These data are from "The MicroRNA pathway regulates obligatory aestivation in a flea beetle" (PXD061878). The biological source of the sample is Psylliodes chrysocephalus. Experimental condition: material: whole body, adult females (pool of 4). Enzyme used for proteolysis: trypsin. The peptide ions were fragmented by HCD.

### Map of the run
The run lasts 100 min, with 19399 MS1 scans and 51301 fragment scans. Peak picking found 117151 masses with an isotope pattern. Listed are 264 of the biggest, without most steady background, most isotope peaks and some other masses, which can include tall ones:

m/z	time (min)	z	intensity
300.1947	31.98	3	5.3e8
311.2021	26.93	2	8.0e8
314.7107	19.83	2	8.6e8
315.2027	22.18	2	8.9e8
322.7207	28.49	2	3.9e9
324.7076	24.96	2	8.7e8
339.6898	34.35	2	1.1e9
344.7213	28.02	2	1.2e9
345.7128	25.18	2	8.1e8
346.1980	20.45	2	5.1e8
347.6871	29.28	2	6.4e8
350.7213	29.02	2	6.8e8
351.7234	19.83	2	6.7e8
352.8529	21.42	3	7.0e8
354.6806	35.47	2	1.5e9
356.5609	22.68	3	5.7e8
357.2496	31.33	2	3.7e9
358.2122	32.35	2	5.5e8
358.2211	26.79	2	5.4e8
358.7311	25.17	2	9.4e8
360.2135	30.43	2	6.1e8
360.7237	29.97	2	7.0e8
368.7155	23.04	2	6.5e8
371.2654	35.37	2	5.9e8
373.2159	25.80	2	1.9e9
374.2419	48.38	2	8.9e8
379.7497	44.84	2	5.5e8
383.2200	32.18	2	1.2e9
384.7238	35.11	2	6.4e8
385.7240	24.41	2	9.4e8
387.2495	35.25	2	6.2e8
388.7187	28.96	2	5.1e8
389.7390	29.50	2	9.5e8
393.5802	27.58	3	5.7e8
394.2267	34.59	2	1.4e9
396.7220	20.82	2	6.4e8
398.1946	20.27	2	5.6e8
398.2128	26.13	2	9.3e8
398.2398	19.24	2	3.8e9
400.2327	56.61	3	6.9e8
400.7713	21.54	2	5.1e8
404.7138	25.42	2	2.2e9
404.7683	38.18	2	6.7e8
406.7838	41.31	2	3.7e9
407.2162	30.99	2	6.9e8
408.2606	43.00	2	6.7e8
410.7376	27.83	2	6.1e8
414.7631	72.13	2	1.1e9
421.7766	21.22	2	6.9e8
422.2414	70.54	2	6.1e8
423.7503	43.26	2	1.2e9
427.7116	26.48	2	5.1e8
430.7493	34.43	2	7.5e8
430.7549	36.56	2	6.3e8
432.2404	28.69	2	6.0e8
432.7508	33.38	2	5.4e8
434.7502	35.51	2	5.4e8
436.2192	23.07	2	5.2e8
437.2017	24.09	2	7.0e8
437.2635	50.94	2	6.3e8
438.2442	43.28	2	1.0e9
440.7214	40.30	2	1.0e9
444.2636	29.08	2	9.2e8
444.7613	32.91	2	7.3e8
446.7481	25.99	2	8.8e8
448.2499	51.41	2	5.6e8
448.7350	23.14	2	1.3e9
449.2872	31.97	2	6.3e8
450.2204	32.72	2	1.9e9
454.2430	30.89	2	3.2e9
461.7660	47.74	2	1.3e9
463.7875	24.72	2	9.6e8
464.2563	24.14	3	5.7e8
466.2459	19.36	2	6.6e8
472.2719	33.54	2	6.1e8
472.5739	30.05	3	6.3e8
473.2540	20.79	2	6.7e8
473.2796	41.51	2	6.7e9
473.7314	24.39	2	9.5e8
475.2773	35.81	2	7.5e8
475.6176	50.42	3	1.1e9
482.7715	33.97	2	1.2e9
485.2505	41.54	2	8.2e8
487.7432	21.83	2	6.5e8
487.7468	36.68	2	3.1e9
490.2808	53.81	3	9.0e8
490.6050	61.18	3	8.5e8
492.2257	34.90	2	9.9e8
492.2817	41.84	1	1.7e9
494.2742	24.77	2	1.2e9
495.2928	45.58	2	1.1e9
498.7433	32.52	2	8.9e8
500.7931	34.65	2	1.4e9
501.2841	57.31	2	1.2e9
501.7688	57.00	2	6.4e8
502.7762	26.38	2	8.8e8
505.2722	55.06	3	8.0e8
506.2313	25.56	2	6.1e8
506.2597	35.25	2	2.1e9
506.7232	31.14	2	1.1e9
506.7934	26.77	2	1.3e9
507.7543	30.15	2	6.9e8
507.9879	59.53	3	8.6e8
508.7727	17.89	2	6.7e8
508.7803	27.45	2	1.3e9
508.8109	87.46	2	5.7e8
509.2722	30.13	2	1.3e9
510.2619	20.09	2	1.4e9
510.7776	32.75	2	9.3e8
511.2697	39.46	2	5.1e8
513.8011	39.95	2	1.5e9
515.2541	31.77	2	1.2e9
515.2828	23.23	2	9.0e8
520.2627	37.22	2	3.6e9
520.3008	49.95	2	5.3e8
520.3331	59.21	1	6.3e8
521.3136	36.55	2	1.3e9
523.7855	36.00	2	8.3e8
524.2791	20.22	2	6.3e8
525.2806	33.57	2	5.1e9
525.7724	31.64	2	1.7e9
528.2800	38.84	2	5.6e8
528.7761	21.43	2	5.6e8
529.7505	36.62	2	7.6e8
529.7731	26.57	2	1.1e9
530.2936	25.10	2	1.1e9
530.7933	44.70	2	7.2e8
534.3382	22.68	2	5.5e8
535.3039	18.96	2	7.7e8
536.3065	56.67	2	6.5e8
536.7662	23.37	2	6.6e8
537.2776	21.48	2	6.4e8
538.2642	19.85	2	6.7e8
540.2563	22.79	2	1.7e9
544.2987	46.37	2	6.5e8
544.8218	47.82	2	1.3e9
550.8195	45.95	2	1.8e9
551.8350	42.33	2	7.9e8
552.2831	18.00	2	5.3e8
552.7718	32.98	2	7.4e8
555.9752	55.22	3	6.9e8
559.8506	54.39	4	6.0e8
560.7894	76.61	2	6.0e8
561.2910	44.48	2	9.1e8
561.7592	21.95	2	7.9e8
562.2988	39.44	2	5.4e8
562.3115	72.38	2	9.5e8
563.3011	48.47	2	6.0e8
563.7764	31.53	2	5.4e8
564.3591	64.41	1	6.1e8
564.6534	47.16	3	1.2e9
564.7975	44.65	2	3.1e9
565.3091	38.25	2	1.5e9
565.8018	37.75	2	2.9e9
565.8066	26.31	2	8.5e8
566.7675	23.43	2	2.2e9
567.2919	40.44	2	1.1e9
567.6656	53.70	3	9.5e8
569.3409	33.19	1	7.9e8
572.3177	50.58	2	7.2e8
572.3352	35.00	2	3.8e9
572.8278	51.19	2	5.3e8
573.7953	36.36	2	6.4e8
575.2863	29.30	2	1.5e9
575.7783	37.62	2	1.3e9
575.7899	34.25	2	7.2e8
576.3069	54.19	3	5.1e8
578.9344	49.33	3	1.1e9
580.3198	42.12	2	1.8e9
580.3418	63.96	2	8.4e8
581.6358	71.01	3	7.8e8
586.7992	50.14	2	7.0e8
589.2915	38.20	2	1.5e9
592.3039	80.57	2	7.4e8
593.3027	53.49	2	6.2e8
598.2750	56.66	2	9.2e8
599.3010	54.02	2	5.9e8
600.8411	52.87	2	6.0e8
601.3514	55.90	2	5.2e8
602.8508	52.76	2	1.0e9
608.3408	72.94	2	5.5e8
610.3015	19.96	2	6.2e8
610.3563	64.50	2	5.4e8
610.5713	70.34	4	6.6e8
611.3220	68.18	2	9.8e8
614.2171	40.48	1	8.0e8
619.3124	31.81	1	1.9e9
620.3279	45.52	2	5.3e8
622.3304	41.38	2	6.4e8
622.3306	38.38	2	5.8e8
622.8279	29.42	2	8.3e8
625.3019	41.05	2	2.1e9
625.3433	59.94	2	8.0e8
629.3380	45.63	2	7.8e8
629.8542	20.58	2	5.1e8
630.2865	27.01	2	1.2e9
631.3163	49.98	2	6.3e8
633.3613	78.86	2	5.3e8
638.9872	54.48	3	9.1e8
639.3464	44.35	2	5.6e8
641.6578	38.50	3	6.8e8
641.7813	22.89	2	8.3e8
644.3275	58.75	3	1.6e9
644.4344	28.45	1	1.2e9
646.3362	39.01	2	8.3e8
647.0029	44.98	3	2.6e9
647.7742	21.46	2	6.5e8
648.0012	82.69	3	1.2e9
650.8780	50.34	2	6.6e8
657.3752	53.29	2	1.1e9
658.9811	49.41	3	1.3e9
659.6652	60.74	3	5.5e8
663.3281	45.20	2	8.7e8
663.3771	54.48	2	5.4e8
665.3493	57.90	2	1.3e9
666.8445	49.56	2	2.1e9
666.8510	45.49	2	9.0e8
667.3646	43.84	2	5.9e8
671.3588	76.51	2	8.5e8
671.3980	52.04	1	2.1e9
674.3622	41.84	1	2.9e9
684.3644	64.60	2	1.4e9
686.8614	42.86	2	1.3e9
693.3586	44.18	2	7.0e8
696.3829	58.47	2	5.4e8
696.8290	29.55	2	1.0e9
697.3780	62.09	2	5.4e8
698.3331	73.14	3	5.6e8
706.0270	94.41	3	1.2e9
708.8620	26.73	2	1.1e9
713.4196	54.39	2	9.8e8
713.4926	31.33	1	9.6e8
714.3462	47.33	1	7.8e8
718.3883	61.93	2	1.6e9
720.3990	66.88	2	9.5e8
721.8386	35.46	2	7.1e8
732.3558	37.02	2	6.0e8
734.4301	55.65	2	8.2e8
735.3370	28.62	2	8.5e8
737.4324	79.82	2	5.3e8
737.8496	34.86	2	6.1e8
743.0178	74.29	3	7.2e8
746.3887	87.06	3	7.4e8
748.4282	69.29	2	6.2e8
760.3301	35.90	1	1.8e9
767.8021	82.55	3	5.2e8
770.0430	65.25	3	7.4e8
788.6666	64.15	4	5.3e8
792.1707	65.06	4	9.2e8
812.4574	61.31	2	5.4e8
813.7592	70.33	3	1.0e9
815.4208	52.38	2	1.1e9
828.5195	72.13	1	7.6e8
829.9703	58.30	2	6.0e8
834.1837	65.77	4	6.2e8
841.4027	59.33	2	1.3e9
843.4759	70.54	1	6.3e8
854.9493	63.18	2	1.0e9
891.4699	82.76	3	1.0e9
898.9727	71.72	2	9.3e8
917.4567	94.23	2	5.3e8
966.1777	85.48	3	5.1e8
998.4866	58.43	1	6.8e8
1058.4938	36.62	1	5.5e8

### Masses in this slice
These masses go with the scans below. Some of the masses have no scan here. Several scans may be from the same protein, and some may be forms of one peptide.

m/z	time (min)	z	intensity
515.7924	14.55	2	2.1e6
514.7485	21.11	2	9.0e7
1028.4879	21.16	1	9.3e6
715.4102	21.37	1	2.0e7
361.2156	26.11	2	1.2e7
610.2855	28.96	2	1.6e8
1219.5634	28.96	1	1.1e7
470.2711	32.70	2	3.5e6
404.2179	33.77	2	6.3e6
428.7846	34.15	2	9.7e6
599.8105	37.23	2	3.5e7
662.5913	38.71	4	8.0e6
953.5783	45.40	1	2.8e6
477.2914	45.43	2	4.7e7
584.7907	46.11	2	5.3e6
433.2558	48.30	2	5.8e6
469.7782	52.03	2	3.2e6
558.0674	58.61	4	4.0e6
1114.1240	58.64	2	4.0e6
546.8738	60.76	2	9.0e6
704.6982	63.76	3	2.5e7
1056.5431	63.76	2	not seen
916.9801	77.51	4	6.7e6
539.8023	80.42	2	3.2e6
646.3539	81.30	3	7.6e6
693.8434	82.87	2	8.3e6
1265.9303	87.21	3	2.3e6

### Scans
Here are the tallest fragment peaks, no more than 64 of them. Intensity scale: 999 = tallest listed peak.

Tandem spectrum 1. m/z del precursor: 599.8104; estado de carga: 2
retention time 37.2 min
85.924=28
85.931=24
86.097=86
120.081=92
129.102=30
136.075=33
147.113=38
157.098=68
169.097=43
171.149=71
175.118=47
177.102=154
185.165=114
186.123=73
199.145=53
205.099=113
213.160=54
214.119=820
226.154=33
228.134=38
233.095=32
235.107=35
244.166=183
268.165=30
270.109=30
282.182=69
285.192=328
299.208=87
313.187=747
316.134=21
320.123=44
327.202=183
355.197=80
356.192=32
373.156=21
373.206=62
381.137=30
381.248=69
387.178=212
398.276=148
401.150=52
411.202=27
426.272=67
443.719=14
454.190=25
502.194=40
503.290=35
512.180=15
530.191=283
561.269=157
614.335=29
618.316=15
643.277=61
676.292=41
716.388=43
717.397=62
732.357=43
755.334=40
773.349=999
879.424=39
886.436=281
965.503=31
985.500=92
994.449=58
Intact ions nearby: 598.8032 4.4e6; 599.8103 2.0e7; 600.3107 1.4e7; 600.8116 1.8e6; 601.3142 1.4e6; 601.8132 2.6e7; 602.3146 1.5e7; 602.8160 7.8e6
Candidate sequences:
1) GGVVIPDGMEPK, 0.99
Matched peaks: 86.097 = imm. L/I, 129.102 = y1-H2O, 147.113 = y1, 157.098 = int. GV, 171.149 = int. VV-CO, 185.165 = int. VI-CO, 186.123 = a3, 199.145 = int. VV, 213.160 = int. VI, 214.119 = b3, 226.154 = y2-H2O, 244.166 = y2, 270.109 = int. PDG, 285.192 = a4, 313.187 = b4, 355.197 = y3-H2O, 373.206 = y3, 387.178 = y7++, 398.276 = a5, 401.150 = int. PDGM, 426.272 = b5, 443.719 = y8++, 530.191 = int. PDGME, 561.269 = y5, 676.292 = y6, 755.334 = y7-H2O, 773.349 = y7, 886.436 = y8, 985.500 = y9

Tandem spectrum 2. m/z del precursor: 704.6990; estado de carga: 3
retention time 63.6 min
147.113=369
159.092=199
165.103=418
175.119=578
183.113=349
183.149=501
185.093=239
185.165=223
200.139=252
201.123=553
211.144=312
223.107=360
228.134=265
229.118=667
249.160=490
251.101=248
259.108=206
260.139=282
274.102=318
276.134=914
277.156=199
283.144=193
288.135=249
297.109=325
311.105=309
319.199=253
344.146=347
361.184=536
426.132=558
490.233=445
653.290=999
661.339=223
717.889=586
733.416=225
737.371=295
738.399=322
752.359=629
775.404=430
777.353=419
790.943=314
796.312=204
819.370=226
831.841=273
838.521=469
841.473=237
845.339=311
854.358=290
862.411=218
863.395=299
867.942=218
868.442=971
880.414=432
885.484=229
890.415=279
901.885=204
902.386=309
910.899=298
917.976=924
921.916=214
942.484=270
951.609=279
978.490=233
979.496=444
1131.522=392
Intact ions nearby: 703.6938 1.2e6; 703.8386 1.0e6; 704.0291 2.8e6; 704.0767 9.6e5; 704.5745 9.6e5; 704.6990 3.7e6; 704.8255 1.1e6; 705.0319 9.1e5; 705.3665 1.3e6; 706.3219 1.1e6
Candidate sequences:
1) LDDSTDADTNLLGHVLLTAK, 0.90
Matched peaks: 147.113 = y1, 200.139 = y2-H2O, 201.123 = a2, 229.118 = b2, 319.199 = y3, 344.146 = b3, 733.416 = y14++, 790.943 = y15++, 838.521 = y8, 841.473 = y16++, 942.484 = y18++, 951.609 = y9

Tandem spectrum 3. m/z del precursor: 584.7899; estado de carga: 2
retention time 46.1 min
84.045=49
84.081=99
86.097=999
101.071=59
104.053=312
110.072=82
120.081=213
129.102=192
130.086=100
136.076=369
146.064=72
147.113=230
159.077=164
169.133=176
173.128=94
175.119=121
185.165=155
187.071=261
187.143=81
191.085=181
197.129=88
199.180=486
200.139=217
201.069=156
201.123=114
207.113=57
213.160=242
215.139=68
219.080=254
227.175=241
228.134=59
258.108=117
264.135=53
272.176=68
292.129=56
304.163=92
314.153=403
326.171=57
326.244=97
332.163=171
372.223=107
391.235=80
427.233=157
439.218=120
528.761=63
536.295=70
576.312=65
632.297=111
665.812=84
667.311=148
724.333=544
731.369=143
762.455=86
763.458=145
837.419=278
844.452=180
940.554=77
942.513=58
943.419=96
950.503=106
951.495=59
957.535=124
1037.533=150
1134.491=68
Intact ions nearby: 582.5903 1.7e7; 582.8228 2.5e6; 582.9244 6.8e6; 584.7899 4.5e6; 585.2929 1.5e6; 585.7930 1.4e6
Candidate sequences:
1) MSLLGPMYEK, 0.99
Matched peaks: 84.045 = imm. E-H2O, 84.081 = imm. K-NH3, 86.097 = imm. L/I, 104.053 = imm. M, 129.102 = y1-H2O, 130.086 = y1-NH3, 136.076 = imm. Y, 147.113 = y1, 173.128 = int. SL-CO, 191.085 = a2, 199.180 = int. LL-CO, 201.069 = b2-H2O, 201.123 = int. SL, 219.080 = b2, 227.175 = int. LL, 314.153 = b3-H2O, 332.163 = b3, 427.233 = b4-H2O, 439.218 = y3, 667.311 = y5, 724.333 = y6, 837.419 = y7, 950.503 = y8, 1037.533 = y9

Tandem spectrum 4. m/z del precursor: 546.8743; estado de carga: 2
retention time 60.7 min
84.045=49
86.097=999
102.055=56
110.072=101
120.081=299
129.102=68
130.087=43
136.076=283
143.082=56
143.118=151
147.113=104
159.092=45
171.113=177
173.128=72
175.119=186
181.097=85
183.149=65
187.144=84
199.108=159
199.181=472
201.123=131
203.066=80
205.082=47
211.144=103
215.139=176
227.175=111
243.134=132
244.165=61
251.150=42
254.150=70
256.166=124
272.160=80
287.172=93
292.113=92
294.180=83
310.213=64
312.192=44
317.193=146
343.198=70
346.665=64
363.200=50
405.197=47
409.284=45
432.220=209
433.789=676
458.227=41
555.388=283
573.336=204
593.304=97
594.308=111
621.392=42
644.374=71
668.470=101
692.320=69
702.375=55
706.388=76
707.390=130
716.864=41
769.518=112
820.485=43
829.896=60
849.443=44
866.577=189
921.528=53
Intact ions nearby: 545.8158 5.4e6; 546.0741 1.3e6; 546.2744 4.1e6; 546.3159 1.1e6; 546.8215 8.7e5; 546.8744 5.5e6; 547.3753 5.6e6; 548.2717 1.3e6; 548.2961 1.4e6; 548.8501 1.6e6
Candidate sequences:
1) LIPTIPIVVK, 0.80
Matched peaks: 86.097 = imm. L/I, 129.102 = y1-H2O, 130.087 = y1-NH3, 147.113 = y1, 199.181 = a2, 227.175 = b2, 294.180 = int. IPT-H2O, 310.213 = int. PIV, 312.192 = int. IPT, 433.789 = y8++, 555.388 = y5, 621.392 = int. PTIPIV, 668.470 = y6, 769.518 = y7, 866.577 = y8

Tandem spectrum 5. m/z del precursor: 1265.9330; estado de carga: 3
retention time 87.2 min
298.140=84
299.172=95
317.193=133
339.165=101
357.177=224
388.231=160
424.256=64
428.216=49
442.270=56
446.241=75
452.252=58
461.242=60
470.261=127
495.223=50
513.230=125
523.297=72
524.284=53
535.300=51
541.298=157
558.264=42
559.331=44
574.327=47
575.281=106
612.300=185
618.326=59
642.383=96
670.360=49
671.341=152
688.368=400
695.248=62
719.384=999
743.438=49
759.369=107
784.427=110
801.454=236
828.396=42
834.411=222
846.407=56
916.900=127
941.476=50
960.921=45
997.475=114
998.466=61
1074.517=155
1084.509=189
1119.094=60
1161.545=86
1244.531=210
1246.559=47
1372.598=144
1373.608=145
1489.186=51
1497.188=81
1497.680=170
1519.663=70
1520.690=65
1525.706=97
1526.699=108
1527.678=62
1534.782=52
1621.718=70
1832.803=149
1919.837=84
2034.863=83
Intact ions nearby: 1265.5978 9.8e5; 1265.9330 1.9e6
Candidate sequences:
1) EINIAFIPAESQVFSLDSPDTFQC(cam)SYDPSFAAAR picked at isotope +2, 0.98
Matched peaks: 298.140 = int. PAE, 299.172 = int. NIA, 317.193 = y3, 339.165 = b3-H2O, 357.177 = b3, 388.231 = y4, 442.270 = a4, 446.241 = int. NIAF, 452.252 = b4-H2O, 470.261 = b4, 513.230 = int. PAESQ, 535.300 = y5, 541.298 = b5, 612.300 = int. PAESQV, 670.360 = b6-H2O, 671.341 = b6-NH3, 688.368 = b6, 719.384 = y7, 784.427 = b7-NH3, 801.454 = b7, 834.411 = y8, 916.900 = y16++, 997.475 = y9, 1084.509 = y10, 1244.531 = y11, 1372.598 = y12, 1373.608 = y12 13C, 1519.663 = y13, 1832.803 = y16, 1919.837 = y17, 2034.863 = y18

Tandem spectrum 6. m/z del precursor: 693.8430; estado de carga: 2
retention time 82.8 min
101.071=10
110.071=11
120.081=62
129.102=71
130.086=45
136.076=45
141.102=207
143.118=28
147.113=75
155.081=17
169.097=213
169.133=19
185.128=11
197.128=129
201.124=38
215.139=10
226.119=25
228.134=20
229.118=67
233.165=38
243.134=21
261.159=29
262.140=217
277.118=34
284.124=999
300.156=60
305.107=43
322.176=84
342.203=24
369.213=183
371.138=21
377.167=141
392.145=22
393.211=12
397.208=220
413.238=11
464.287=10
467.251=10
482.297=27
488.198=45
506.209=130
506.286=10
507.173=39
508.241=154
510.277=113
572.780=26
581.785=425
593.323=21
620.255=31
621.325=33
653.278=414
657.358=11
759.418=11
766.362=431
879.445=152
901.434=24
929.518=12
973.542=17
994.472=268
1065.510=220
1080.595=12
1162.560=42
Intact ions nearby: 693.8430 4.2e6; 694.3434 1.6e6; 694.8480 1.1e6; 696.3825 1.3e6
Candidate sequences:
1) (pyro)-QIPADIIFEDDK, 0.99
Matched peaks: 101.071 = imm. Q, 120.081 = imm. F, 129.102 = y1-H2O, 130.086 = y1-NH3, 141.102 = int. PA-CO, 147.113 = y1, 169.097 = int. PA, 197.128 = a2, 201.124 = int. DI-CO, 229.118 = int. DI, 233.165 = int. IF-CO, 261.159 = int. IF, 262.140 = y2, 277.118 = int. FE, 284.124 = int. PAD, 300.156 = int. ADI, 322.176 = b3, 342.203 = int. DII, 377.167 = y3, 392.145 = int. FED, 393.211 = b4, 397.208 = int. IPAD, 413.238 = int. ADII, 488.198 = y4-H2O, 506.209 = y4, 507.173 = int. FEDD, 508.241 = b5, 572.780 = y10-H2O++, 581.785 = y10++, 621.325 = b6, 653.278 = y5, 657.358 = int. PADIIF, 766.362 = y6, 879.445 = y7, 994.472 = y8, 1065.510 = y9, 1162.560 = y10

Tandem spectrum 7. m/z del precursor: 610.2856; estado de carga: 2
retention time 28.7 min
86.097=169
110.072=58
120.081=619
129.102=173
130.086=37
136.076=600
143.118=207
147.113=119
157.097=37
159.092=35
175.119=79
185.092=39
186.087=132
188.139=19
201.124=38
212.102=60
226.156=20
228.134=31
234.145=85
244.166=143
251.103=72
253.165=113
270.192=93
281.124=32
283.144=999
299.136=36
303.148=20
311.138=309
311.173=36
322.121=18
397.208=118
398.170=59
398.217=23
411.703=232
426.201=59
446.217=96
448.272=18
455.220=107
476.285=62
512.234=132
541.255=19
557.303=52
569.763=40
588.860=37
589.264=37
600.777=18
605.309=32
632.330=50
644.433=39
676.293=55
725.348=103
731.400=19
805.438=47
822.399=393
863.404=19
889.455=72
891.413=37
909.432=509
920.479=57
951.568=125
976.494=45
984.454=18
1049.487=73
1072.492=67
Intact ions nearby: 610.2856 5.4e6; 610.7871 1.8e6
Candidate sequences:
1) FYSPNVDYSK, 0.99
Matched peaks: 120.081 = imm. F, 129.102 = y1-H2O, 130.086 = y1-NH3, 136.076 = imm. Y, 147.113 = y1, 157.097 = int. SP-CO, 185.092 = int. SP, 212.102 = int. PN, 234.145 = y2, 251.103 = int. YS, 281.124 = int. SPN-H2O, 283.144 = a2, 299.136 = int. SPN, 311.138 = b2, 311.173 = int. PNV, 397.208 = y3, 398.170 = b3, 411.703 = y7++, 426.201 = int. PNVD, 446.217 = y8-H2O++, 455.220 = y8++, 512.234 = y4, 589.264 = int. PNVDY, 676.293 = int. PNVDYS, 725.348 = y6, 822.399 = y7, 891.413 = y8-H2O, 909.432 = y8, 1072.492 = y9

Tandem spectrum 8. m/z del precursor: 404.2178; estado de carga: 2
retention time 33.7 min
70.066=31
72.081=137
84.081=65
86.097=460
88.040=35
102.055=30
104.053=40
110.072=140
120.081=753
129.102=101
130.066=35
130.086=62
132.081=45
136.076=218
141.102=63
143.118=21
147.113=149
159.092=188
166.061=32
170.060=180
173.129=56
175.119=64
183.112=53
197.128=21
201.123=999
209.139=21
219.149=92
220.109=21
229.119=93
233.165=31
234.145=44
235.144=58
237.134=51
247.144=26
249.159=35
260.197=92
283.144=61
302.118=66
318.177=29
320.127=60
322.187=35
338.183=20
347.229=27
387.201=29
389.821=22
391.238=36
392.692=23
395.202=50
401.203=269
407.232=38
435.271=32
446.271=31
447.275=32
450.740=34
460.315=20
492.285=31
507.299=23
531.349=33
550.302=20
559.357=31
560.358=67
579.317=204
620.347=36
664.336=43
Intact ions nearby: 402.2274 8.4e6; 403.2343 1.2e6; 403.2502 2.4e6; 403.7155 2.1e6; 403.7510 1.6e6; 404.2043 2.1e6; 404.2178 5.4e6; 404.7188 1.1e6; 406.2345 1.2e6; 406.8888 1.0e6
Candidate sequences:
1) DLSTMIK, 0.98
Matched peaks: 84.081 = imm. K-NH3, 86.097 = imm. L/I, 88.040 = a1, 104.053 = imm. M, 129.102 = y1-H2O, 130.086 = y1-NH3, 147.113 = y1, 201.123 = a2, 229.119 = b2, 260.197 = y2, 302.118 = int. STM-H2O, 320.127 = int. STM, 391.238 = y3, 492.285 = y4, 579.317 = y5

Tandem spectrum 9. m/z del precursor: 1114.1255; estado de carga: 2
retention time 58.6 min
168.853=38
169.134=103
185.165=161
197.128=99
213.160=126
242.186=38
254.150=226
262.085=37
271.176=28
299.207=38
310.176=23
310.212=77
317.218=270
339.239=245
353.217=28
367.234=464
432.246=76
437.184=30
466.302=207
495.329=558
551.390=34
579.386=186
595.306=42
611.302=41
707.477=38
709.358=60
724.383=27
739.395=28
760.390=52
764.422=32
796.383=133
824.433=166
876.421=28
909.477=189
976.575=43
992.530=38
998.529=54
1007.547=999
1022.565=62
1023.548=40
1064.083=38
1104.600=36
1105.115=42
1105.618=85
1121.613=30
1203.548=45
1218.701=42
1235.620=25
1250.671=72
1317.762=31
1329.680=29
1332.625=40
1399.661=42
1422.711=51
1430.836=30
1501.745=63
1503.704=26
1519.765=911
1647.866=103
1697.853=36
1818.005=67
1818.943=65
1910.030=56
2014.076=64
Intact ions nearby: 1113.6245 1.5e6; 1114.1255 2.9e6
Candidate sequences:
1) VIPVGLKPGDEVILSNYDGIK picked at isotope +1, 0.99
Matched peaks: 169.134 = int. PV-CO, 185.165 = a2, 197.128 = int. PV, 213.160 = b2, 242.186 = y2-H2O, 254.150 = int. PVG, 299.207 = y3-H2O, 310.212 = b3, 317.218 = y3, 339.239 = int. LKP, 367.234 = int. IPVG, 432.246 = y4, 466.302 = b5, 495.329 = int. PVGLK, 551.390 = a6, 579.386 = b6, 595.306 = y5, 611.302 = int. PGDEVI, 707.477 = b7, 709.358 = y6, 760.390 = y14++, 796.383 = y7, 824.433 = y15++, 909.477 = y8, 976.575 = b10, 998.529 = y19-H2O++, 1007.547 = y19++, 1022.565 = y9, 1064.083 = y20++, 1104.600 = parent-H2O++, 1105.115 = parent-NH3++, 1105.618 = b11, 1121.613 = y10, 1250.671 = y11, 1317.762 = b13, 1422.711 = y13, 1430.836 = b14, 1501.745 = y14-H2O, 1519.765 = y14, 1647.866 = y15, 1910.030 = b18, 2014.076 = y19

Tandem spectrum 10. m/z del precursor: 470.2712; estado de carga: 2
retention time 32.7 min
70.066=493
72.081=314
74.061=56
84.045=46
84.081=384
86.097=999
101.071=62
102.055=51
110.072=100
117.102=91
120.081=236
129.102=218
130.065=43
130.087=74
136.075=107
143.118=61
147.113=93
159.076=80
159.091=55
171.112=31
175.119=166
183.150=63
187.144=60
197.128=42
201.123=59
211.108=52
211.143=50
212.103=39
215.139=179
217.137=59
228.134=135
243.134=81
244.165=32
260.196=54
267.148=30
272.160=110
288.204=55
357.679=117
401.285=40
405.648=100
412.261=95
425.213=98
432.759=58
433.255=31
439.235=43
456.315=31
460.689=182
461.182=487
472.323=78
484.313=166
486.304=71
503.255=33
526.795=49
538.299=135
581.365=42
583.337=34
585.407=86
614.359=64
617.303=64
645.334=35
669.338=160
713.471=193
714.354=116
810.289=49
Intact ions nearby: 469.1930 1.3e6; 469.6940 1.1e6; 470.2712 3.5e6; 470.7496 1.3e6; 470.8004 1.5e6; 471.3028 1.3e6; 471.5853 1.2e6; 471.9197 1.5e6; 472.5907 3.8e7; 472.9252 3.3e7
Candidate sequences:
1) TVHSILNR, 0.15
2) TVHSIINR, 0.15
Matched peaks (first sequence): 72.081 = imm. V, 74.061 = a1, 86.097 = imm. L/I, 110.072 = imm. H, 175.119 = y1, 201.123 = b2, 425.213 = b4, 538.299 = b5

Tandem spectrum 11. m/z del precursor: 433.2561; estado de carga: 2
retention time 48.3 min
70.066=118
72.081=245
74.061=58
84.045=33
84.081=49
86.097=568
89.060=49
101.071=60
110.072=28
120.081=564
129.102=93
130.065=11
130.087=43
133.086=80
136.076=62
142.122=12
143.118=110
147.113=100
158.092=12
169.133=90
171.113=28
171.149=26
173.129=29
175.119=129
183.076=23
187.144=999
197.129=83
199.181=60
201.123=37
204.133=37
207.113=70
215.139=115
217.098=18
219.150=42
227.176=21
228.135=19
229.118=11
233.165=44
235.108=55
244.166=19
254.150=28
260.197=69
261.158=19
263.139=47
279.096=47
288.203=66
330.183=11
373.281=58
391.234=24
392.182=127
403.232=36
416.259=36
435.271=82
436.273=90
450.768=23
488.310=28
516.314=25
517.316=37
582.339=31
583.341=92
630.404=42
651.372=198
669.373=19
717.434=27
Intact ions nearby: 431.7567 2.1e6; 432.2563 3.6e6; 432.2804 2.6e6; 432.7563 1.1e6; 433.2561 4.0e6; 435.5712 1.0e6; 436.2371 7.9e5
Candidate sequences:
1) TIYDLLK, 0.85
2) TLYDILK, 0.10
Matched peaks (first sequence): 74.061 = a1, 84.081 = imm. K-NH3, 86.097 = imm. L/I, 129.102 = y1-H2O, 130.087 = y1-NH3, 136.076 = imm. Y, 147.113 = y1, 187.144 = a2, 197.129 = b2-H2O, 199.181 = int. LL-CO, 201.123 = int. DL-CO, 215.139 = b2, 227.176 = int. LL, 229.118 = int. DL, 260.197 = y2, 279.096 = int. YD, 373.281 = y3, 392.182 = int. IYD, 488.310 = y4, 651.372 = y5

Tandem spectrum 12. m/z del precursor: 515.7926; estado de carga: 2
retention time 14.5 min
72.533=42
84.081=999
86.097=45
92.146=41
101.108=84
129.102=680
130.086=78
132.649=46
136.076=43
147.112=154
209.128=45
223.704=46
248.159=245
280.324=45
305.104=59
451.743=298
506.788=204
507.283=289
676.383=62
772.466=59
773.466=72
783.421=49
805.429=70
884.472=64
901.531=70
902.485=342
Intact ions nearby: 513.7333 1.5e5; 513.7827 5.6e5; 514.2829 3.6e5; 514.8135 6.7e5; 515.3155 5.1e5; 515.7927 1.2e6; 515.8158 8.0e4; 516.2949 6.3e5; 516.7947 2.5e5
Candidate sequences:
1) KPEVETVTK, 0.99
Matched peaks: 84.081 = imm. K-NH3, 101.108 = a1, 129.102 = y1-H2O, 130.086 = y1-NH3, 147.112 = y1, 209.128 = b2-NH3, 248.159 = y2, 451.743 = y8++, 506.788 = parent-H2O++, 507.283 = parent-NH3++, 676.383 = y6, 783.421 = b7, 805.429 = y7, 884.472 = b8, 902.485 = y8

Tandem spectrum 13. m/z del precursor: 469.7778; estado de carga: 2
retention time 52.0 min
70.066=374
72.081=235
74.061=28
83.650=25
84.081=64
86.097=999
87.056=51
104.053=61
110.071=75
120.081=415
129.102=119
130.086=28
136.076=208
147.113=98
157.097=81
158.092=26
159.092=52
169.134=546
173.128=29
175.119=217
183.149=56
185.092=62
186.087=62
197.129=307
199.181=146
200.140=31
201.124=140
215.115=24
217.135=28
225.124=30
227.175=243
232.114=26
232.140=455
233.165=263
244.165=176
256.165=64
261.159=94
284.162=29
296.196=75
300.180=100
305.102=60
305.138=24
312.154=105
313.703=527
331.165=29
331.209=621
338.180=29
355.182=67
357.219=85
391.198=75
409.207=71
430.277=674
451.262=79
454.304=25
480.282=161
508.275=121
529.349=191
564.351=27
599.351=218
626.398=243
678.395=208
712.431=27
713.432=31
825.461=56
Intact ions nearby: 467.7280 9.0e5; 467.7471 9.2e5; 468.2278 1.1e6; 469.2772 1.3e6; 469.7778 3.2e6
Candidate sequences:
1) LFNLLYR, 0.99
Matched peaks: 86.097 = imm. L/I, 87.056 = imm. N, 120.081 = imm. F, 136.076 = imm. Y, 158.092 = y1-NH3, 175.119 = y1, 233.165 = a2, 261.159 = b2, 338.180 = y2, 451.262 = y3, 564.351 = y4, 678.395 = y5, 825.461 = y6

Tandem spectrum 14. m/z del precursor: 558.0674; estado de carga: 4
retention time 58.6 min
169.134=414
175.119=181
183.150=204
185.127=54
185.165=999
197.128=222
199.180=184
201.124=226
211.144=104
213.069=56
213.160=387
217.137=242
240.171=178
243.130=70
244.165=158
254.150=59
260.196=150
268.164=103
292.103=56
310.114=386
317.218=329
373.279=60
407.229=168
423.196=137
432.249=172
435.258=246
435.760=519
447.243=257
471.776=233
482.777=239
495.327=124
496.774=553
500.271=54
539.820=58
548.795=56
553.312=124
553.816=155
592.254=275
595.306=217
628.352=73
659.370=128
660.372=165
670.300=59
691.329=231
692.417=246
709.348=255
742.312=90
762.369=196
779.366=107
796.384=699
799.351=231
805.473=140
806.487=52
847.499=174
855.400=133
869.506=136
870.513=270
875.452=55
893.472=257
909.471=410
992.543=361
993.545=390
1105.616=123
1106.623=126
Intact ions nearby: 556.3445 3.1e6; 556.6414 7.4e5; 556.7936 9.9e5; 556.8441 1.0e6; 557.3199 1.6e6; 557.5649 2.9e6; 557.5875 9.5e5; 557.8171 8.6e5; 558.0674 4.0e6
Candidate sequences:
1) VIPVGLKPGDEVILSNYDGIK picked at isotope +3, 0.90
Matched peaks: 185.165 = a2, 213.160 = b2, 254.150 = int. PVG, 260.196 = y2, 317.218 = y3, 432.249 = y4, 495.327 = int. PVGLK, 553.312 = b11++, 553.816 = b11++ 13C, 595.306 = y5, 691.329 = y6-H2O, 709.348 = y6, 779.366 = y7-NH3, 796.384 = y7, 909.471 = y8, 1105.616 = b11, 1106.623 = b11 13C

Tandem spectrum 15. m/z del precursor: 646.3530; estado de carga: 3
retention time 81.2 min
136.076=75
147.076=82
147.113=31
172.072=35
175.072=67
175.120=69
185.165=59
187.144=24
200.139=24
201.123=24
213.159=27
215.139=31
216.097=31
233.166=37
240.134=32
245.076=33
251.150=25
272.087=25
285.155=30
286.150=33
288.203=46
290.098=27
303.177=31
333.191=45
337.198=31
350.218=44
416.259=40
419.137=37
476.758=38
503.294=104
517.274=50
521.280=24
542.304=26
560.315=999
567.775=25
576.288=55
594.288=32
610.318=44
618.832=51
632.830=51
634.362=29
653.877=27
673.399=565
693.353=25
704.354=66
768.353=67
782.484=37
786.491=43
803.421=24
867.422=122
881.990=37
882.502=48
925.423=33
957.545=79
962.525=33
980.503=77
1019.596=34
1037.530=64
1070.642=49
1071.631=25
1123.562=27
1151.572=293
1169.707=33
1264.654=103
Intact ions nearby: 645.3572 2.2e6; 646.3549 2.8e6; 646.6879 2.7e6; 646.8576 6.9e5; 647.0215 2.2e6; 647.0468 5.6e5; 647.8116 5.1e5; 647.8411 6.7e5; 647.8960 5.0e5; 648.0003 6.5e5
Candidate sequences:
1) SSDEVLHVLGNILGSLQR, 0.99
Matched peaks: 147.076 = a2, 172.072 = int. GN, 175.072 = b2, 175.120 = y1, 185.165 = int. VL-CO, 201.123 = int. SL, 213.159 = int. VL, 245.076 = int. DE, 251.150 = int. LH, 272.087 = b3-H2O, 285.155 = int. LGN, 286.150 = y2-NH3, 290.098 = b3, 303.177 = y2, 337.198 = y6++, 350.218 = int. VLH, 416.259 = y3, 419.137 = b4, 503.294 = y4, 542.304 = y5-H2O, 560.315 = y5, 567.775 = b11-NH3++, 576.288 = b11++, 632.830 = b12++, 653.877 = y12++, 673.399 = y6, 768.353 = b7, 786.491 = y7, 867.422 = b8, 881.990 = y16++, 957.545 = y9, 980.503 = b9, 1037.530 = b10, 1070.642 = y10, 1151.572 = b11, 1169.707 = y11, 1264.654 = b12

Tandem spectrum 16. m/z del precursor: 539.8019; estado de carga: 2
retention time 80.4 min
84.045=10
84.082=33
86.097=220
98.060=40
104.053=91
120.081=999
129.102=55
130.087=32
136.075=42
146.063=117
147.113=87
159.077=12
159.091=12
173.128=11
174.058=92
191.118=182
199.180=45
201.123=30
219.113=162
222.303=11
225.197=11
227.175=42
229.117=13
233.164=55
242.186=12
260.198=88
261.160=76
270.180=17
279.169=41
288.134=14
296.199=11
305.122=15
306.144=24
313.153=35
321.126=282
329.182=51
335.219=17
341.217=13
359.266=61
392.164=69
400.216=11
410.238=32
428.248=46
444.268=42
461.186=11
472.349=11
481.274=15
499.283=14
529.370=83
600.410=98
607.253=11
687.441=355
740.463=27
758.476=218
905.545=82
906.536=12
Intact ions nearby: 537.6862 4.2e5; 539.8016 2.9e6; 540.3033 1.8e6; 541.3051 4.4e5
Candidate sequences:
1) (ac)-MFASAGLVLK, 0.99
Matched peaks: 84.082 = imm. K-NH3, 86.097 = imm. L/I, 104.053 = imm. M, 120.081 = imm. F, 129.102 = y1-H2O, 130.087 = y1-NH3, 146.063 = a1, 147.113 = y1, 159.077 = int. AS, 174.058 = b1, 191.118 = int. FA-CO, 219.113 = int. FA, 242.186 = y2-H2O, 260.198 = y2, 270.180 = int. GLV, 288.134 = int. FAS-H2O, 306.144 = int. FAS, 321.126 = b2, 329.182 = int. SAGL, 335.219 = y7-H2O++, 341.217 = int. AGLV, 359.266 = y3, 392.164 = b3, 444.268 = y9-H2O++, 461.186 = b4-H2O, 472.349 = y4, 529.370 = y5, 600.410 = y6, 607.253 = b6, 687.441 = y7, 740.463 = y8-H2O, 758.476 = y8, 905.545 = y9

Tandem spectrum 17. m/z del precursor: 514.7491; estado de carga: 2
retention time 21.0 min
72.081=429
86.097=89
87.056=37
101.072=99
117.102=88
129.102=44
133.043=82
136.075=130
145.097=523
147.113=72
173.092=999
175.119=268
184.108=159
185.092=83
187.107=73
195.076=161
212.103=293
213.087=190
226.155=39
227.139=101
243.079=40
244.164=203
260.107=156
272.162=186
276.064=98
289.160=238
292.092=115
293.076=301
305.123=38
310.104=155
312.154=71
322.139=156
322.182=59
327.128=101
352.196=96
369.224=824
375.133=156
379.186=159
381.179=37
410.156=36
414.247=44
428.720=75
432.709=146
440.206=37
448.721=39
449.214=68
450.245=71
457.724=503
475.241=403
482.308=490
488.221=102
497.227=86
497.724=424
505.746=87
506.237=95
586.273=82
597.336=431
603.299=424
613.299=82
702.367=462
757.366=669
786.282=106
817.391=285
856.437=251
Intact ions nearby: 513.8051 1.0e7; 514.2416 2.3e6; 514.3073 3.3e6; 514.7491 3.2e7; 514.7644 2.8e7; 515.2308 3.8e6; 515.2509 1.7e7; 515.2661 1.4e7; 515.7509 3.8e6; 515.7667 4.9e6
Candidate sequences:
1) NPDVQWNR, 0.99
Matched peaks: 72.081 = imm. V, 87.056 = a1, 101.072 = imm. Q, 175.119 = y1, 184.108 = a2, 195.076 = b2-NH3, 212.103 = b2, 289.160 = y2, 310.104 = b3-NH3, 312.154 = int. PDV, 327.128 = b3, 448.721 = y7-H2O++, 449.214 = y7-NH3++, 457.724 = y7++, 475.241 = y3, 505.746 = parent-H2O++, 506.237 = parent-NH3++, 586.273 = y4-NH3, 603.299 = y4, 702.367 = y5, 817.391 = y6

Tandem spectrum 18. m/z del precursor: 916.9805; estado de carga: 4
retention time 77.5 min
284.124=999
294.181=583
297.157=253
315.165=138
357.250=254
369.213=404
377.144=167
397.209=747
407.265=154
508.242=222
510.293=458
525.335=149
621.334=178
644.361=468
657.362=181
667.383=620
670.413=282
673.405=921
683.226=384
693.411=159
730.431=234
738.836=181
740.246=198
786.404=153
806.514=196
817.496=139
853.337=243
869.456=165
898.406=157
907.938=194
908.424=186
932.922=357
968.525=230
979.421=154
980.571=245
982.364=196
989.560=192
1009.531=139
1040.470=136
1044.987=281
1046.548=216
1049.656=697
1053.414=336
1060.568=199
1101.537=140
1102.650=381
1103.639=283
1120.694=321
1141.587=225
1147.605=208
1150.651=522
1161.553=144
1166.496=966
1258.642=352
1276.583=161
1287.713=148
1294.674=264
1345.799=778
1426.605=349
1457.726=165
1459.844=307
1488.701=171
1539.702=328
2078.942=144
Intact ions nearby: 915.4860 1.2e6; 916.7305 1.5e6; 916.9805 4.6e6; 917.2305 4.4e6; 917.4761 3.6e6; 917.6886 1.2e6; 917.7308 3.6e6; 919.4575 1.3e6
Candidate sequences:
1) QIPADIIFEDDKC(cam)LAFNDVNPQAPVHFLVIPK picked at isotope +1, 0.30
2) QIPADIIFEDDKC(cam)LAFN(deam)DVNPQAPVHFLVIPK, 0.25
Matched peaks (first sequence): 284.124 = int. PAD, 297.157 = int. PQA, 357.250 = y3, 397.209 = int. IPAD, 508.242 = b5-NH3, 510.293 = int. PADII, 525.335 = y9++, 621.334 = b6-NH3, 657.362 = int. PADIIF, 673.405 = y12++, 693.411 = int. PVHFLV, 730.431 = y13++, 1009.531 = y26+++, 1044.987 = b18-NH3++, 1049.656 = y9, 1120.694 = y10, 1141.587 = y30+++, 1345.799 = y12, 1459.844 = y13

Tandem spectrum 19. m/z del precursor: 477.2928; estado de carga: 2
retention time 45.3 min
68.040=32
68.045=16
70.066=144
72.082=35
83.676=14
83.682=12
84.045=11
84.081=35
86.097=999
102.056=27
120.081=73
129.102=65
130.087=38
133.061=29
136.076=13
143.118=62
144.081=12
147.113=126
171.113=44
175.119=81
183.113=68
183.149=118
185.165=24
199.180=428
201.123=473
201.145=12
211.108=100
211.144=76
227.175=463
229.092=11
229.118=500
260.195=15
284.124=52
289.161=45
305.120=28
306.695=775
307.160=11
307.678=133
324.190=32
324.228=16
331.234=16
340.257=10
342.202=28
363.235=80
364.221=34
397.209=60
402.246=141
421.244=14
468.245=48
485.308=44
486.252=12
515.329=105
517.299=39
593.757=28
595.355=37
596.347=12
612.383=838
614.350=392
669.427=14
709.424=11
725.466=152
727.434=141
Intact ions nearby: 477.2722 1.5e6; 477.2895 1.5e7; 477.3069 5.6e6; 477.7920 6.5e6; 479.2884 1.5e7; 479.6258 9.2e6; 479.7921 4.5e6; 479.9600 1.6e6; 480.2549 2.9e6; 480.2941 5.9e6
Candidate sequences:
1) EVLPLLNR, 0.99
Matched peaks: 70.066 = imm. P, 72.082 = imm. V, 84.045 = imm. E-H2O, 86.097 = imm. L/I, 102.056 = a1, 175.119 = y1, 183.149 = int. LP-CO, 199.180 = int. LL-CO, 201.123 = a2, 211.108 = b2-H2O, 211.144 = int. LP, 227.175 = int. LL, 229.118 = b2, 289.161 = y2, 306.695 = y5++, 324.190 = b3-H2O, 324.228 = int. LPL, 342.202 = b3, 363.235 = y6++, 402.246 = y3, 421.244 = b4-H2O, 515.329 = y4, 595.355 = y5-NH3, 612.383 = y5, 725.466 = y6

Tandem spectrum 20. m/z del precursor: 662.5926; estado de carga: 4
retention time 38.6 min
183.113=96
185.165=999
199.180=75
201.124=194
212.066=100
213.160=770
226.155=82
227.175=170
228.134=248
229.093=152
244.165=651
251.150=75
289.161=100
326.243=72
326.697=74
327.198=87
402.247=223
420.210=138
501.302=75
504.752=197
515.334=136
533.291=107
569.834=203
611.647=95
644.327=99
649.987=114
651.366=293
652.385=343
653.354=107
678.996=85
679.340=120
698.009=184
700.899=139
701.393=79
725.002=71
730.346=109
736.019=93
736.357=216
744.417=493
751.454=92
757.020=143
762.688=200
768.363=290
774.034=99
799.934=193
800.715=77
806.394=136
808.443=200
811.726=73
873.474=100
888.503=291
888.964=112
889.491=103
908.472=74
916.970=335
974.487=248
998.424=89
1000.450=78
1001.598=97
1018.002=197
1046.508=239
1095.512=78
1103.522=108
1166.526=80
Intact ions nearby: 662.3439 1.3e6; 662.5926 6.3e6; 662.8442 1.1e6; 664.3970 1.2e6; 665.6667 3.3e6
Candidate sequences:
1) LVINNGSDGC(cam)QSVYHLHVHILGGR picked at isotope +2, 0.95
Matched peaks: 185.165 = a2, 199.180 = int. IL-CO, 213.160 = b2, 227.175 = int. IL, 228.134 = int. IN, 229.093 = int. NN, 251.150 = int. HL, 289.161 = y3, 326.243 = b3, 326.697 = y6++, 327.198 = y6++ 13C, 402.247 = y4, 501.302 = y9++, 515.334 = y5, 569.834 = y10++, 611.647 = y16+++, 649.987 = y17+++, 651.366 = y11++, 652.385 = y6, 678.996 = y18+++, 698.009 = y19+++, 700.899 = y12++, 736.019 = y20+++, 736.357 = y20+++ 13C, 744.417 = y13++, 751.454 = y7, 774.034 = y21+++, 799.934 = y14-NH3++, 808.443 = y14++, 811.726 = y22+++, 888.503 = y8, 908.472 = y16-NH3++, 916.970 = y16++, 974.487 = y17++, 1001.598 = y9, 1018.002 = y18++, 1046.508 = y19++, 1103.522 = y20++

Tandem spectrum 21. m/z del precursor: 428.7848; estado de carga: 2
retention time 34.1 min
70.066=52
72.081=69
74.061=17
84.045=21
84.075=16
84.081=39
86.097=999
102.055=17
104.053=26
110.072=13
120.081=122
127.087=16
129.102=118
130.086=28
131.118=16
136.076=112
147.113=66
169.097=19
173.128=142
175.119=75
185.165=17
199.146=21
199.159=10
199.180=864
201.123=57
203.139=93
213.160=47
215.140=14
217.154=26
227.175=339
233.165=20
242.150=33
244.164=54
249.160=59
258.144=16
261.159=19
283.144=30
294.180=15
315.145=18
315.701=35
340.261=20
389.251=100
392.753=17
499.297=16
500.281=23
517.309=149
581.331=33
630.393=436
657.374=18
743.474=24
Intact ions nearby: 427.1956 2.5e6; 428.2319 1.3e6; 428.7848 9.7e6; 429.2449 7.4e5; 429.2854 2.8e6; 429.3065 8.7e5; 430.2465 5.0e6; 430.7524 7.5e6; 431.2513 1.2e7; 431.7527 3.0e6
Candidate sequences:
1) LILQTLR, 0.50
2) LIIQTLR, 0.50
Matched peaks (first sequence): 74.061 = imm. T, 84.045 = imm. Q-NH3, 86.097 = imm. L/I, 175.119 = y1, 199.180 = a2, 215.140 = int. TL, 227.175 = b2, 242.150 = int. LQ, 315.701 = y5++, 340.261 = b3, 389.251 = y3, 499.297 = y4-H2O, 500.281 = y4-NH3, 517.309 = y4, 630.393 = y5, 743.474 = y6

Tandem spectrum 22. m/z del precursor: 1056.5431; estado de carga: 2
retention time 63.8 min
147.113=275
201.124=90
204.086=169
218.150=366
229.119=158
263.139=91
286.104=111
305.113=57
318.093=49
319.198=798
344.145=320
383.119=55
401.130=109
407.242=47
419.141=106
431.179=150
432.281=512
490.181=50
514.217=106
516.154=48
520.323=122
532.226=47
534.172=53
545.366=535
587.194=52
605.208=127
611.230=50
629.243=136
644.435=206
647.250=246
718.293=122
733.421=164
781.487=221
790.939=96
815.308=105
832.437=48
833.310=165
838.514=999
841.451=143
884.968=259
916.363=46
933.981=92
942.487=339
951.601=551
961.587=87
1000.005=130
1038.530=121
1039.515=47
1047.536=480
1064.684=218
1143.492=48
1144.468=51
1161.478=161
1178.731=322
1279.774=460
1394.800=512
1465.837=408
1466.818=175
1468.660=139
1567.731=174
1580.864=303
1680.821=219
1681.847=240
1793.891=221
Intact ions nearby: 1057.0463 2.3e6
Same neutral mass as scan 2, at another charge and at about the same time. Shared peaks include that scan's b3, y1, y3, y8, y9, y14++, y15++ and y18++.
Candidate sequences:
1) LDDSTDADTNLLGHVLLTAK, 0.99
Matched peaks: 147.113 = y1, 201.124 = a2, 218.150 = y2, 229.119 = b2, 318.093 = int. DDS, 319.198 = y3, 344.145 = b3, 407.242 = int. LGHV, 419.141 = int. DDST, 431.179 = b4, 432.281 = y4, 514.217 = b5-H2O, 532.226 = b5, 545.366 = y5, 629.243 = b6-H2O, 644.435 = y6, 647.250 = b6, 718.293 = b7, 733.421 = y14++, 781.487 = y7, 790.939 = y15++, 815.308 = b8-H2O, 833.310 = b8, 838.514 = y8, 841.451 = y16++, 884.968 = y17++, 916.363 = b9-H2O, 933.981 = y18-NH3++, 942.487 = y18++, 951.601 = y9, 1000.005 = y19++, 1047.536 = parent-H2O++, 1064.684 = y10, 1143.492 = b11-H2O, 1144.468 = b11-NH3, 1161.478 = b11, 1178.731 = y11, 1279.774 = y12, 1394.800 = y13, 1465.837 = y14, 1468.660 = b14, 1567.731 = b15, 1580.864 = y15, 1680.821 = b16, 1793.891 = b17

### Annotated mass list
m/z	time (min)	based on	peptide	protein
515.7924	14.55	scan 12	KPEVETVTK	10 kDa heat shock protein, mitochondrial (A0A9P0CJL6)
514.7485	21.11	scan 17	NPDVQWNR	Cytochrome c oxidase subunit NDUFA4 (A0A9P0GJA9)
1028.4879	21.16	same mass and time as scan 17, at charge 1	NPDVQWNR	Cytochrome c oxidase subunit NDUFA4 (A0A9P0GJA9)
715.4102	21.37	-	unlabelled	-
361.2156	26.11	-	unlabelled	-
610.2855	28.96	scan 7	FYSPNVDYSK	Cytochrome c oxidase subunit NDUFA4 (A0A9P0GJA9)
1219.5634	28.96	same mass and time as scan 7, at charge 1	FYSPNVDYSK	Cytochrome c oxidase subunit NDUFA4 (A0A9P0GJA9)
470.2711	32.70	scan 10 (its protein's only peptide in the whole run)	TVHSILNR (only a guess)	Polypeptide N-acetylgalactosaminyltransferase (A0A9P0CYF8), if the peptide is right (rests on one peptide)
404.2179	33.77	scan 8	DLSTMIK	Protein ROP (A0A9P0GIJ9)
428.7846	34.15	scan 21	LILQTLR (I or L uncertain)	Protein FAM98A (A0A9P0G584)
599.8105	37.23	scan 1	GGVVIPDGMEPK	10 kDa heat shock protein, mitochondrial (A0A9P0CJL6)
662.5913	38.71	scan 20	LVINNGSDGC(cam)QSVYHLHVHILGGR picked at isotope +2	HIT domain-containing protein (A0A9P0CHC5)
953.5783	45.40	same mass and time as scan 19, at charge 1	EVLPLLNR	10 kDa heat shock protein, mitochondrial (A0A9P0CJL6)
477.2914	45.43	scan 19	EVLPLLNR	10 kDa heat shock protein, mitochondrial (A0A9P0CJL6)
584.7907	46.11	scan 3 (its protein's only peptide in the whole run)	MSLLGPMYEK	CHK kinase-like domain-containing protein (A0A9P0GIP9) (rests on one peptide)
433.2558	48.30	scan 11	TIYDLLK	Protein rogdi (A0A9P0CHS0)
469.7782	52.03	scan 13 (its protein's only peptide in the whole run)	LFNLLYR	Gamma-tubulin complex component (A0A9P0G861) (rests on one peptide)
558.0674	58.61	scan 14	VIPVGLKPGDEVILSNYDGIK picked at isotope +3	10 kDa heat shock protein, mitochondrial (A0A9P0CJL6)
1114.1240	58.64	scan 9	VIPVGLKPGDEVILSNYDGIK picked at isotope +1	10 kDa heat shock protein, mitochondrial (A0A9P0CJL6)
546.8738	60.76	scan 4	LIPTIPIVVK (uncertain)	Protein FAM98A (A0A9P0G584), if the peptide is right
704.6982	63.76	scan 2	LDDSTDADTNLLGHVLLTAK	HIT domain-containing protein (A0A9P0CHC5)
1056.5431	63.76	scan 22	LDDSTDADTNLLGHVLLTAK	HIT domain-containing protein (A0A9P0CHC5)
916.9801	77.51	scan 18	QIPADIIFEDDKC(cam)LAFNDVNPQAPVHFLVIPK picked at isotope +1 (only a guess)	HIT domain-containing protein (A0A9P0CHC5), if the peptide is right
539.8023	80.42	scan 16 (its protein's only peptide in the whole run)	(ac)-MFASAGLVLK	Uncharacterized protein (A0A9P0CH41) (rests on one peptide)
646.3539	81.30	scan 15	SSDEVLHVLGNILGSLQR	Protein rogdi (A0A9P0CHS0)
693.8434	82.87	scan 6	(pyro)-QIPADIIFEDDK	HIT domain-containing protein (A0A9P0CHC5)
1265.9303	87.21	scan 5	EINIAFIPAESQVFSLDSPDTFQC(cam)SYDPSFAAAR picked at isotope +2	Protein ROP (A0A9P0GIJ9)

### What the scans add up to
- Scans 1, 9, 12, 14 and 19: 4 peptides of 10 kDa heat shock protein, mitochondrial (PSYICH_LOCUS2647, A0A9P0CJL6). These scans cover residues 18-25, 30-50 and 70-90 of its 114 residues.
- Scans 2, 6, 20 and 22: 3 peptides of HIT domain-containing protein (PSYICH_LOCUS1204, A0A9P0CHC5). These scans cover residues 61-72, 98-117 and 130-153 of its 160 residues. Scan 18 may belong here too.
- Scans 5 and 8: 2 peptides of Protein ROP (PSYICH_LOCUS11462, A0A9P0GIJ9). These scans cover residues 140-173 and 331-337 of its 593 residues.
- Scans 7 and 17: 2 peptides of Cytochrome c oxidase subunit NDUFA4 (PSYICH_LOCUS13313, A0A9P0GJA9). These scans cover residues 40-47 and 63-72 of its 80 residues.
- Scans 11 and 15: 2 peptides of Protein rogdi (PSYICH_LOCUS2152, A0A9P0CHS0). These scans cover residues 136-153 and 165-171 of its 267 residues.